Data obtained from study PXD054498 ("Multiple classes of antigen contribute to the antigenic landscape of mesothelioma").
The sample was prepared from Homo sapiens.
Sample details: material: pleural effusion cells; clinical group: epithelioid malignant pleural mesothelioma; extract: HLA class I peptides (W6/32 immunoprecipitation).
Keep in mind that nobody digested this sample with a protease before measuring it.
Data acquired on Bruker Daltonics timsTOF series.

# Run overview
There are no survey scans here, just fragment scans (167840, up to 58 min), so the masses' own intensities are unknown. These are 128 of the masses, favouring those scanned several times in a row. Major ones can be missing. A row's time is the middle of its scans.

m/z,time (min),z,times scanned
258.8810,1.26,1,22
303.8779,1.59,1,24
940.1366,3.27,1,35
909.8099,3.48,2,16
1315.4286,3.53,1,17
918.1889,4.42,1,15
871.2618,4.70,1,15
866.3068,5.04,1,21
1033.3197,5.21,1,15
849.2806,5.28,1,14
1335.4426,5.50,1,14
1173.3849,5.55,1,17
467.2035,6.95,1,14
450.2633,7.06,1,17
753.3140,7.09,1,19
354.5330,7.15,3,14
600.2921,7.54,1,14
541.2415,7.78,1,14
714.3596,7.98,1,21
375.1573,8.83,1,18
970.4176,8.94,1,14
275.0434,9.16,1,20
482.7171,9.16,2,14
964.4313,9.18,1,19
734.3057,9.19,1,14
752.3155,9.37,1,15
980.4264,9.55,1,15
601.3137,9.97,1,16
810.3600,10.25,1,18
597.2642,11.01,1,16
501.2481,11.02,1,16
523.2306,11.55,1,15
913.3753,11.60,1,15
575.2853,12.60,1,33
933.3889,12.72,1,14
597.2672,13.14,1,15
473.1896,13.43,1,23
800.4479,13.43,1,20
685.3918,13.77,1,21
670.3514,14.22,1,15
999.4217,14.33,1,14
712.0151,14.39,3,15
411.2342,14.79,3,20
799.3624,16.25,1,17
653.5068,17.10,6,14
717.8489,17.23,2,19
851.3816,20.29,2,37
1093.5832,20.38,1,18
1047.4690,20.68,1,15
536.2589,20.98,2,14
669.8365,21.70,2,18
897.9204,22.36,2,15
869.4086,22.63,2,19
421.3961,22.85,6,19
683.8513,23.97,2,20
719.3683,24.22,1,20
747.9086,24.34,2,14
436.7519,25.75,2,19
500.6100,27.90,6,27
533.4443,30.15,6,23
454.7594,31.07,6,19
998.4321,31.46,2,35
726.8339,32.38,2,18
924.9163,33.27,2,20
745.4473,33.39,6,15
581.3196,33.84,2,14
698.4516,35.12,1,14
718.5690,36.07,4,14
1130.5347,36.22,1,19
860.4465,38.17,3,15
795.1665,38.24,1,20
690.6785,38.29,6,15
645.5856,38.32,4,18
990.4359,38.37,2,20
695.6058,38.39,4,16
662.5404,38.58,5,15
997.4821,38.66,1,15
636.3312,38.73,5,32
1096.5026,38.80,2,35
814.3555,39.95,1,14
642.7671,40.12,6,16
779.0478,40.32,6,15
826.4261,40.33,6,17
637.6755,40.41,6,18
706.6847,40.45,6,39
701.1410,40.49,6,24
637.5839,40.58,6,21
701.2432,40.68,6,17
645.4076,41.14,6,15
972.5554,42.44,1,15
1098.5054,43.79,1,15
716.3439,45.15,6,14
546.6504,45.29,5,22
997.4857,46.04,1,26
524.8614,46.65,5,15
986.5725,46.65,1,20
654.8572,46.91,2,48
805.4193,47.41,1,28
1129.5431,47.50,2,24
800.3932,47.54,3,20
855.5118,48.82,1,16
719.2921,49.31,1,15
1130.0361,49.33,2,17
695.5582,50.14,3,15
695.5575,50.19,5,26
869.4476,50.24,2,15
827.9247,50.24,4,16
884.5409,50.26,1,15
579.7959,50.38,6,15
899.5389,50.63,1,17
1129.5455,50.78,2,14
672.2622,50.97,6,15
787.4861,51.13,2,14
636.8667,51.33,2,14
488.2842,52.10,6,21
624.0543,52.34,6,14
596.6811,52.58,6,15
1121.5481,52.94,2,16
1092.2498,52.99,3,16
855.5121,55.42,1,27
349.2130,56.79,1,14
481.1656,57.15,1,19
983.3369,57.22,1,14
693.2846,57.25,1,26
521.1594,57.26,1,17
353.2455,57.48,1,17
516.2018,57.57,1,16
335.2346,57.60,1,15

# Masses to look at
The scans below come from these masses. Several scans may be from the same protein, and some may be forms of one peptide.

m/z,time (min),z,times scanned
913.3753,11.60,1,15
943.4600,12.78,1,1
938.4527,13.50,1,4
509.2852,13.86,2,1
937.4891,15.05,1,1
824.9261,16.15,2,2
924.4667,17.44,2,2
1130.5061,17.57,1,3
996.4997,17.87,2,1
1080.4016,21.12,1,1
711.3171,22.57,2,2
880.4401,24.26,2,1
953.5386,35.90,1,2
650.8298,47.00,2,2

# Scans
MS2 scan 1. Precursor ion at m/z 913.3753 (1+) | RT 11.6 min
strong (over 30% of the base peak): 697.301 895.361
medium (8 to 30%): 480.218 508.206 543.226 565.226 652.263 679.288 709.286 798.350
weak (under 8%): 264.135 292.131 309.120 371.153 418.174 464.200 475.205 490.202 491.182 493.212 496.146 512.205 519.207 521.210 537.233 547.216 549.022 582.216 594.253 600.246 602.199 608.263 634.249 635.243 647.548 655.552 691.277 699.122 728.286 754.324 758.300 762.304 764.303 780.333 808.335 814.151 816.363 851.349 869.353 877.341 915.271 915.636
Matched peaks: 543.226 [y5] | 600.246 [y6] | 697.301 [y7] | 798.350 [y8] | 371.153 [b4] | 508.206 [b5] | 565.226 [b6] | 652.263 [b7] | 709.286 [b8] | 679.288 [y7-H2O] | 780.333 [y8-H2O] | 490.202 [b5-H2O] | 547.216 [b6-H2O] | 634.249 [b7-H2O] | 691.277 [b8-H2O] | 480.218 [a5] | 537.233 [a6] | 895.361 [parent-H2O] | 493.212 [internal PGHGSG] | 635.243 [b7-H2O isotope]
Likeliest peptide: DTPGHGSGW
P(correct): 99%
Protein: Splicing factor 3B subunit 1 (SF3B1, O75533)

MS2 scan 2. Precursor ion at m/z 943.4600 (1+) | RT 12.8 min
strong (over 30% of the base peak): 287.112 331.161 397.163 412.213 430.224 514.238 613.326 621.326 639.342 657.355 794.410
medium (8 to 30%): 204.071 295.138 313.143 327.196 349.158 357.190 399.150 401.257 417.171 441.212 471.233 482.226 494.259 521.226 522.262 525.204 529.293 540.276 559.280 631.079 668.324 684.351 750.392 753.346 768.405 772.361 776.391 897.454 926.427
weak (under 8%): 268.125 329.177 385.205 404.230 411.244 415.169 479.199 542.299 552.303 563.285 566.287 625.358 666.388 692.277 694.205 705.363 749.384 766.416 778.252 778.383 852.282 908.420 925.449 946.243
Matched peaks: 287.112 [y2] | 415.169 [y3] | 514.238 [y4] | 613.326 [y5] | 684.351 [y6] | 331.161 [b4] | 430.224 [b5] | 529.293 [b6] | 657.355 [b7] | 794.410 [b8] | 397.163 [y3-H2O] | 753.346 [y7-H2O] | 313.143 [b4-H2O] | 412.213 [b5-H2O] | 639.342 [b7-H2O] | 776.391 [b8-H2O] | 766.416 [a8] | 925.449 [parent-H2O] | 926.427 [parent-NH3] | 327.196 [internal VVQ] | 329.177 [internal ASAV]
Likeliest peptide: TASAVVQHM
P(correct): 99%
Protein: Splicing factor 3B subunit 1 (SF3B1, O75533)

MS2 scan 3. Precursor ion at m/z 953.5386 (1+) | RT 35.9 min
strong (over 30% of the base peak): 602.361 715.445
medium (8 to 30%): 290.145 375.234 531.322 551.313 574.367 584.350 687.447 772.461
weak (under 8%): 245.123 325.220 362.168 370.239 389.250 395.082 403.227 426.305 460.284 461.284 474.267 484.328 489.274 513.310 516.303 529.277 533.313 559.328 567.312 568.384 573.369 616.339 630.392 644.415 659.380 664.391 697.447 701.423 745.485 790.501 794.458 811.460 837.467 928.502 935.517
Matched peaks: 551.313 [y5] | 664.391 [y6] | 811.460 [y7] | 290.145 [b3] | 403.227 [b4] | 531.322 [b5] | 602.361 [b6] | 715.445 [b7] | 772.461 [b8] | 513.310 [b5-H2O] | 584.350 [b6-H2O] | 375.234 [a4] | 574.367 [a6] | 687.447 [a7] | 935.517 [parent-H2O] | 370.239 [internal KAIG] | 389.250 [internal FLK] | 426.305 [internal LKAI] | 460.284 [internal AFLK]
Likeliest peptide: AAFLKAIGY
P(correct): 99%
Protein: Splicing factor 3B subunit 1 (SF3B1, O75533)

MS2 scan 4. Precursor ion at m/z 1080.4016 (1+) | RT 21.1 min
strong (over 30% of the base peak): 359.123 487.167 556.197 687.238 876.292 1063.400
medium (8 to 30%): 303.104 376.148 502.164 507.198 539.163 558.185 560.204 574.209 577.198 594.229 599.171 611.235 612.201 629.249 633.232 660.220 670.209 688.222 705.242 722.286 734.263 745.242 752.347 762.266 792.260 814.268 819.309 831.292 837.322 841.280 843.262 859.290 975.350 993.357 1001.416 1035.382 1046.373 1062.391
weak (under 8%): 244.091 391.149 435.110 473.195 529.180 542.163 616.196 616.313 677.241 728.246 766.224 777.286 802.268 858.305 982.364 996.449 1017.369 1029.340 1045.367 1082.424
Matched peaks: 376.148 [y3] | 507.198 [y4] | 594.229 [y5] | 722.286 [y6] | 837.322 [y7] | 244.091 [b2] | 359.123 [b3] | 487.167 [b4] | 574.209 [b5] | 705.242 [b6] | 762.266 [b7] | 876.292 [b8] | 577.198 [y5-NH3] | 819.309 [y7-H2O] | 556.197 [b5-H2O] | 687.238 [b6-H2O] | 688.222 [b6-NH3] | 745.242 [b7-NH3] | 858.305 [b8-H2O] | 859.290 [b8-NH3] | 677.241 [a6] | 734.263 [a7] | 1062.391 [parent-H2O] | 1063.400 [parent-NH3] | 303.104 [internal MGN]
Likeliest peptide: NEDQSMGNW
P(correct): 99%
Protein: Prelamin-A/C (LMNA, P02545)

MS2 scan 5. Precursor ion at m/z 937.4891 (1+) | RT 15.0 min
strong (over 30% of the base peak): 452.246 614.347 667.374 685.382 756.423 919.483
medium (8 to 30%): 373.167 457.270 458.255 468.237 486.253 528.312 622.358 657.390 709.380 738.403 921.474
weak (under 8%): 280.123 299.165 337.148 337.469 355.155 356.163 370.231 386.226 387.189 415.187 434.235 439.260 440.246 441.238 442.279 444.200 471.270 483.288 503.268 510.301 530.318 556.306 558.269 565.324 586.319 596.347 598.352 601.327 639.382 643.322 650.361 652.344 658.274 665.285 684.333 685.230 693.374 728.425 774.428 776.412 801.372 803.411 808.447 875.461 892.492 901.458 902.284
Matched peaks: 452.246 [y4] | 565.324 [y5] | 622.358 [y6] | 709.380 [y7] | 808.447 [y8] | 373.167 [b4] | 486.253 [b5] | 614.347 [b6] | 685.382 [b7] | 756.423 [b8] | 434.235 [y4-H2O] | 355.155 [b4-H2O] | 468.237 [b5-H2O] | 596.347 [b6-H2O] | 667.374 [b7-H2O] | 738.403 [b8-H2O] | 458.255 [a5] | 657.390 [a7] | 728.425 [a8] | 919.483 [parent-H2O] | 356.163 [b4-H2O isotope]
Likeliest peptide: EVSGIKAAY
P(correct): 99%
Protein: Prelamin-A/C (LMNA, P02545)

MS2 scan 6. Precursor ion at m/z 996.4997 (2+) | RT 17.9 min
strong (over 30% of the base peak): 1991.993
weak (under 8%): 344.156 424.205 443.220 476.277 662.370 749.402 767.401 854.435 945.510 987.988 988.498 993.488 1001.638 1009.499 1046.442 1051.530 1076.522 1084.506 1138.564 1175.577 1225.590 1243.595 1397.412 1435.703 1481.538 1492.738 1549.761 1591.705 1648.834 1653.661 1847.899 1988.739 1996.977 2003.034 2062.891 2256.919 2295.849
Matched peaks: 476.277 [y4] | 662.370 [y6] | 749.402 [y7] | 1051.530 [y11] | 1138.564 [y12] | 1225.590 [y13] | 1435.703 [y15] | 1492.738 [y16] | 1549.761 [y17] | 1648.834 [y18] | 1847.899 [y20] | 344.156 [b4] | 443.220 [b5] | 767.401 [b9] | 854.435 [b10] | 1243.595 [b15] | 987.988 [parent-NH3(2+)] | 1991.993 [parent]
Likeliest peptide: SGAQVGGPISSGSSASSVTVTR
P(correct): 99%
Protein: Prelamin-A/C (LMNA, P02545)

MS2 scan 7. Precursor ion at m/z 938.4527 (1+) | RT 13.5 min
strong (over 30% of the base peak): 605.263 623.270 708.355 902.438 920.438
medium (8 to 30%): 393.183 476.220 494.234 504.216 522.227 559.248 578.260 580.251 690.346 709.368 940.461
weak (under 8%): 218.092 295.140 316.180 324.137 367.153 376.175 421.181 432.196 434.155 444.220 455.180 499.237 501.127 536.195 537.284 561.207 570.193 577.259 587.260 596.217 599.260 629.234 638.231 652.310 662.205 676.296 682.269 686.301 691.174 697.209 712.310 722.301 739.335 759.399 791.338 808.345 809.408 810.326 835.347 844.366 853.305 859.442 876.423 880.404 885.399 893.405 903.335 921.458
Matched peaks: 316.180 [y3] | 708.355 [y7] | 809.408 [y8] | 522.227 [b5] | 623.270 [b6] | 690.346 [y7-H2O] | 367.153 [b4-H2O] | 504.216 [b5-H2O] | 605.263 [b6-H2O] | 494.234 [a5] | 920.438 [parent-H2O] | 393.183 [internal TPGH] | 577.259 [internal PGHTPS] | 709.368 [y7 isotope]
Likeliest peptide: ETPGHTPSL
P(correct): 99%
Protein: Splicing factor 3B subunit 1 (SF3B1, O75533)

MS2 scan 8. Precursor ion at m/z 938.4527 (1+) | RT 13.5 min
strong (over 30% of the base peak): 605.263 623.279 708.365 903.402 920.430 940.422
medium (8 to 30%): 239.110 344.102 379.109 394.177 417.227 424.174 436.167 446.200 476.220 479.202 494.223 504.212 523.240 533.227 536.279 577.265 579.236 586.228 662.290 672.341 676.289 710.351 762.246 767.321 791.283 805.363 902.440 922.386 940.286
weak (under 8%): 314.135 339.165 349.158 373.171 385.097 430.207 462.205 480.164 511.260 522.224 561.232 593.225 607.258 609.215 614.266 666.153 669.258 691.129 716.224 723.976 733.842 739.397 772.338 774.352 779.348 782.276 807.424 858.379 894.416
Same precursor as scan 7 and at about the same time. The peaks in common include scan 7's b5, b6 and y7.
Matched peaks: 417.227 [y4] | 708.365 [y7] | 522.224 [b5] | 623.279 [b6] | 536.279 [y5-H2O] | 504.212 [b5-H2O] | 605.263 [b6-H2O] | 920.430 [parent-H2O] | 577.265 [internal PGHTPS]
Likeliest peptide: ETPGHTPSL
P(correct): 90%
Protein: Splicing factor 3B subunit 1 (SF3B1, O75533)

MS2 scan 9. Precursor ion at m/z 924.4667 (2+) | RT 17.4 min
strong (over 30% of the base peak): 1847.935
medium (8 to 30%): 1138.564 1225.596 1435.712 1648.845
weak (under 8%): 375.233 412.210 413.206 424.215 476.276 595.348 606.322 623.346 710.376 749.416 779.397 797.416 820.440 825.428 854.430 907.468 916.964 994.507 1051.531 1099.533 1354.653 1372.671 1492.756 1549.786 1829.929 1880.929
Compared with scan 6, this peptide measures about 144.07 Da lighter. The peaks in common include scan 6's y7, y11, y12, y13, y15, y16, y17 and y18. Shifted by that mass: that scan's b9 to 623.346 (b7 here), b10 to 710.376 (b8 here), b15 to 1099.533 (b13 here).
Matched peaks: 375.233 [y3] | 476.276 [y4] | 749.416 [y7] | 820.440 [y8] | 907.468 [y9] | 994.507 [y10] | 1051.531 [y11] | 1138.564 [y12] | 1225.596 [y13] | 1435.712 [y15] | 1492.756 [y16] | 1549.786 [y17] | 1648.845 [y18] | 413.206 [b5] | 623.346 [b7] | 710.376 [b8] | 797.416 [b9] | 854.430 [b10] | 1099.533 [b13] | 1372.671 [b16] | 606.322 [b7-NH3] | 779.397 [b9-H2O] | 1354.653 [b16-H2O] | 595.348 [a7] | 1847.935 [parent]
Likeliest peptide: AQVGGPISSGSSASSVTVTR
P(correct): 99%
Protein: Prelamin-A/C (LMNA, P02545)

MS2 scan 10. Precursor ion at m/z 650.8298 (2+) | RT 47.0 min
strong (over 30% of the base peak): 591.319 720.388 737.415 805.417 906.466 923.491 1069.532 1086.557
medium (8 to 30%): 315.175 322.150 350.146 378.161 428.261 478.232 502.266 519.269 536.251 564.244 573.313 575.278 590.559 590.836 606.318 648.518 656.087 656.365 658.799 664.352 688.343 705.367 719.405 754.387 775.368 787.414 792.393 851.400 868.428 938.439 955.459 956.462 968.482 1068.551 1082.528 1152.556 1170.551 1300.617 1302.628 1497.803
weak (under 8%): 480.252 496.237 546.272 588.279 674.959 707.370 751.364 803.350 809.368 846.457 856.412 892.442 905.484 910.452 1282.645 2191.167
Matched peaks: 496.237 [y4] | 737.415 [y6] | 923.491 [y7] | 1086.557 [y8] | 378.161 [b3] | 564.244 [b4] | 805.417 [b6] | 968.482 [b7] | 1082.528 [b8] | 478.232 [y4-H2O] | 591.319 [y5-H2O] | 719.405 [y6-H2O] | 720.388 [y6-NH3] | 905.484 [y7-H2O] | 906.466 [y7-NH3] | 1068.551 [y8-H2O] | 1069.532 [y8-NH3] | 787.414 [b6-H2O] | 536.251 [a4] | 315.175 [internal WK] | 322.150 [internal YW-CO] | 350.146 [internal YW] | 428.261 [internal WKI]
Likeliest peptide: DVYWKIYNSI
P(correct): 99%
Protein: Splicing factor 3B subunit 1 (SF3B1, O75533)

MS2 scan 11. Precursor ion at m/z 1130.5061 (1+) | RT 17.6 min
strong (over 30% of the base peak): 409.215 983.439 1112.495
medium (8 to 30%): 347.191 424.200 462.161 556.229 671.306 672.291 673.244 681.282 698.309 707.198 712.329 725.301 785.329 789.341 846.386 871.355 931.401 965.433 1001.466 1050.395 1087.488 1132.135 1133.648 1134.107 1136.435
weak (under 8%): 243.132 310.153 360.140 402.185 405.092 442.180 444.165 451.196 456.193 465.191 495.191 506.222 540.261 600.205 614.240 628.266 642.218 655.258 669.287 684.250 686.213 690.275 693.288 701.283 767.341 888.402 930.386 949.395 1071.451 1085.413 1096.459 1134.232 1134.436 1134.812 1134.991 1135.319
Matched peaks: 409.215 [y3] | 725.301 [y7] | 888.402 [y8] | 1001.466 [y9] | 243.132 [b2] | 965.433 [b9] | 871.355 [y8-NH3] | 983.439 [y9-H2O] | 1112.495 [parent-H2O]
Likeliest peptide: EIYGGSDSRF
P(correct): 99%
Protein: Splicing factor 3B subunit 1 (SF3B1, O75533)

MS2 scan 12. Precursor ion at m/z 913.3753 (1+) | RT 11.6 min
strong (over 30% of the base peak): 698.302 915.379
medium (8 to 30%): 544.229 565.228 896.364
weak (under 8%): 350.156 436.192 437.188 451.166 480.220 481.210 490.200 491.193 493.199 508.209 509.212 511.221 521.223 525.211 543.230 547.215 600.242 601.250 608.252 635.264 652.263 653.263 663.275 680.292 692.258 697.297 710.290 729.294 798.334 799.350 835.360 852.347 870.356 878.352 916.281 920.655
The same precursor as scan 1 and at about the same time. Recurring here: scan 1's b5, b6, b7, y5, y6, y7 and y8.
Matched peaks: 543.230 [y5] | 600.242 [y6] | 697.297 [y7] | 798.334 [y8] | 508.209 [b5] | 565.228 [b6] | 652.263 [b7] | 525.211 [y5-H2O] | 490.200 [b5-H2O] | 547.215 [b6-H2O] | 480.220 [a5]
Likeliest peptide: DTPGHGSGW
P(correct): 99%
Protein: Splicing factor 3B subunit 1 (SF3B1, O75533)

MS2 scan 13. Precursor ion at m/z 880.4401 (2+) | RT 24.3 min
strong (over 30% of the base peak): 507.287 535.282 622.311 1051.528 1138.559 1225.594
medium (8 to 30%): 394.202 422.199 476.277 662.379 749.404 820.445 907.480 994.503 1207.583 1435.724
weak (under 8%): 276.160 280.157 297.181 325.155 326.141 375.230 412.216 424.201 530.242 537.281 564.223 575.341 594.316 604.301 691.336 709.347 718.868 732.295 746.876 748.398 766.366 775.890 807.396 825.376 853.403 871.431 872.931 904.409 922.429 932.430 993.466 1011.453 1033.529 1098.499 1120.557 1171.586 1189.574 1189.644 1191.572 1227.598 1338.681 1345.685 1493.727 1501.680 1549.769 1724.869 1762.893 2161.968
Compared with scan 9, the neutral mass is about 88.05 Da lighter. Recurring here: scan 9's y8, y9, y10, y11, y12, y13, y15 and y17. Shifted by that mass: that scan's b5 to 325.155 (b4 here), b7 to 535.282 (b6 here), b8 to 622.311 (b7 here), b9 to 709.347 (b8 here), b10 to 766.366 (b9 here).
Matched peaks: 276.160 [y2] | 375.230 [y3] | 476.277 [y4] | 575.341 [y5] | 662.379 [y6] | 749.404 [y7] | 820.445 [y8] | 907.480 [y9] | 994.503 [y10] | 1051.528 [y11] | 1138.559 [y12] | 1225.594 [y13] | 1338.681 [y14] | 1435.724 [y15] | 746.876 [y16(2+)] | 1549.769 [y17] | 325.155 [b4] | 422.199 [b5] | 535.282 [b6] | 622.311 [b7] | 709.347 [b8] | 766.366 [b9] | 853.403 [b10] | 1011.453 [b12] | 1098.499 [b13] | 1033.529 [y11-H2O] | 1120.557 [y12-H2O] | 1207.583 [y13-H2O] | 604.301 [b7-H2O] | 691.336 [b8-H2O] | 922.429 [b11-H2O] | 993.466 [b12-H2O] | 394.202 [a5] | 507.287 [a6] | 594.316 [a7] | 871.431 [parent-H2O(2+)]
Likeliest peptide: (-17.03)-QVGGPISSGSSASSVTVTR
P(correct): 99%
Protein: Prelamin-A/C (LMNA, P02545)

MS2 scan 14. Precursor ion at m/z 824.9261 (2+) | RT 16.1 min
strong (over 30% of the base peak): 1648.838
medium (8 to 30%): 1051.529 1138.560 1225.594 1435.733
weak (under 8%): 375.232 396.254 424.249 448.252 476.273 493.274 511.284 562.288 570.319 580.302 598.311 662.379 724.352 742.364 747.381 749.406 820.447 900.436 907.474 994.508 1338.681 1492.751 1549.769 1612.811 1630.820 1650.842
Against scan 9, this peptide measures about 199.08 Da lighter. Recurring here: scan 9's y9, y10, y11, y12, y13, y15, y16 and y17. Moved by the same mass: that scan's b8 to 511.284 (b6 here), b13 to 900.436 (b11 here).
Matched peaks: 375.232 [y3] | 476.273 [y4] | 662.379 [y6] | 749.406 [y7] | 820.447 [y8] | 907.474 [y9] | 994.508 [y10] | 1051.529 [y11] | 1138.560 [y12] | 1225.594 [y13] | 1338.681 [y14] | 1435.733 [y15] | 1492.751 [y16] | 1549.769 [y17] | 424.249 [b5] | 511.284 [b6] | 598.311 [b7] | 742.364 [b9] | 900.436 [b11] | 493.274 [b6-H2O] | 580.302 [b7-H2O] | 724.352 [b9-H2O] | 396.254 [a5] | 570.319 [a7] | 1648.838 [parent]
Likeliest peptide: VGGPISSGSSASSVTVTR
P(correct): 99%
Protein: Prelamin-A/C (LMNA, P02545)

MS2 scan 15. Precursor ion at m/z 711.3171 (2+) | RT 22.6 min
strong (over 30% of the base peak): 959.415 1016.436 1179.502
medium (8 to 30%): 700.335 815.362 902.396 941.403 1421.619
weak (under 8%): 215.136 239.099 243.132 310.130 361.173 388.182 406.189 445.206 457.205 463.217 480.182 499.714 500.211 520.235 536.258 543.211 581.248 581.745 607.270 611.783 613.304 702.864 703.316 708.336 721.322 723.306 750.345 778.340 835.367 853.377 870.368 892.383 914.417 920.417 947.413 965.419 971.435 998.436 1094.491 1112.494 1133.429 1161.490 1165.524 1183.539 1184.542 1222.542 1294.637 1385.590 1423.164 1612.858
Compared with scan 11, the neutral mass is about 291.12 Da heavier. Shared peaks include that scan's b2 and b9. Moved by the same mass: scan 11's y3 to 700.335 (y6 here), y7 to 1016.436 (y10 here), y8 to 1179.502 (y11 here).
Matched peaks: 239.099 [y2] | 457.205 [y4] | 613.304 [y5] | 700.335 [y6] | 815.362 [y7] | 902.396 [y8] | 959.415 [y9] | 1016.436 [y10] | 1179.502 [y11] | 243.132 [b2] | 406.189 [b3] | 463.217 [b4] | 520.235 [b5] | 607.270 [b6] | 965.419 [b9] | 1112.494 [b10] | 1183.539 [b11] | 941.403 [y9-H2O] | 998.436 [y10-H2O] | 499.714 [y10-H2O(2+)] | 500.211 [y10-NH3(2+)] | 1161.490 [y11-H2O] | 581.248 [y11-H2O(2+)] | 581.745 [y11-NH3(2+)] | 388.182 [b3-H2O] | 445.206 [b4-H2O] | 947.413 [b9-H2O] | 1094.491 [b10-H2O] | 1165.524 [b11-H2O] | 1222.542 [b12-H2O] | 611.783 [b12-H2O(2+)] | 215.136 [a2] | 1421.619 [parent]
Likeliest peptide: EIYGGSDSRFAGY
P(correct): 99%
Protein: Splicing factor 3B subunit 1 (SF3B1, O75533)

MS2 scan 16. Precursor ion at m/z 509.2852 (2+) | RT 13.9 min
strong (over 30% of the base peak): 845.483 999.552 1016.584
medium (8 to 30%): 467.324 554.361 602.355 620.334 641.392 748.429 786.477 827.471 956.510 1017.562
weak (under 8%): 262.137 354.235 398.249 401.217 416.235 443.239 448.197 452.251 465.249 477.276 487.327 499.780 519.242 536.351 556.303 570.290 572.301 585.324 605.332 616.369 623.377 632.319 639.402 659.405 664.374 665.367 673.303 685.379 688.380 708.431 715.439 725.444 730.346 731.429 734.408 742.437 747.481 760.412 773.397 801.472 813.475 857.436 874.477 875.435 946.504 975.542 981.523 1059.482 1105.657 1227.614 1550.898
Matched peaks: 620.334 [y5] | 748.429 [y6] | 845.483 [y7] | 946.504 [y8] | 639.402 [b6] | 813.475 [b8] | 827.471 [y7-H2O] | 465.249 [y8-NH3(2+)] | 708.431 [b7-H2O] | 1017.562 [parent] | 467.324 [internal PKKL] | 554.361 [internal PKKLS] | 641.392 [internal PKKLSS]
Likeliest peptide: ATPKKLSSW
P(correct): 99%
Protein: Splicing factor 3B subunit 1 (SF3B1, O75533)

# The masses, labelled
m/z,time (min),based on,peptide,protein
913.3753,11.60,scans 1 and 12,DTPGHGSGW,SF3B1
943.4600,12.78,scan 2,TASAVVQHM,SF3B1
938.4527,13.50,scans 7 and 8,ETPGHTPSL,SF3B1
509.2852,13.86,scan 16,ATPKKLSSW,SF3B1
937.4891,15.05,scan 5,EVSGIKAAY,LMNA
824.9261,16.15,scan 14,VGGPISSGSSASSVTVTR,LMNA
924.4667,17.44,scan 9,AQVGGPISSGSSASSVTVTR,LMNA
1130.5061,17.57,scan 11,EIYGGSDSRF,SF3B1
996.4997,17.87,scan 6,SGAQVGGPISSGSSASSVTVTR,LMNA
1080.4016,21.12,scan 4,NEDQSMGNW,LMNA
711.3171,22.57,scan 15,EIYGGSDSRFAGY,SF3B1
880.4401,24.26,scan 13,(-17.03)-QVGGPISSGSSASSVTVTR,LMNA
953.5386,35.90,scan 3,AAFLKAIGY,SF3B1
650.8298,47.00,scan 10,DVYWKIYNSI,SF3B1

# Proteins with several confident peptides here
- Scans 1, 2, 3, 7, 8, 10, 11, 12, 15 and 16: 8 peptides of Splicing factor 3B subunit 1 (SF3B1, O75533). These scans cover residues 42-54, 210-218, 222-230, 302-310, 744-752, 1187-1195 and 1263-1272 of its 1304 residues.
- Scans 4, 5, 6, 9, 13 and 14: 6 peptides of Prelamin-A/C (LMNA, P02545). These scans cover residues 73-81, 459-467 and 603-624 of its 664 residues.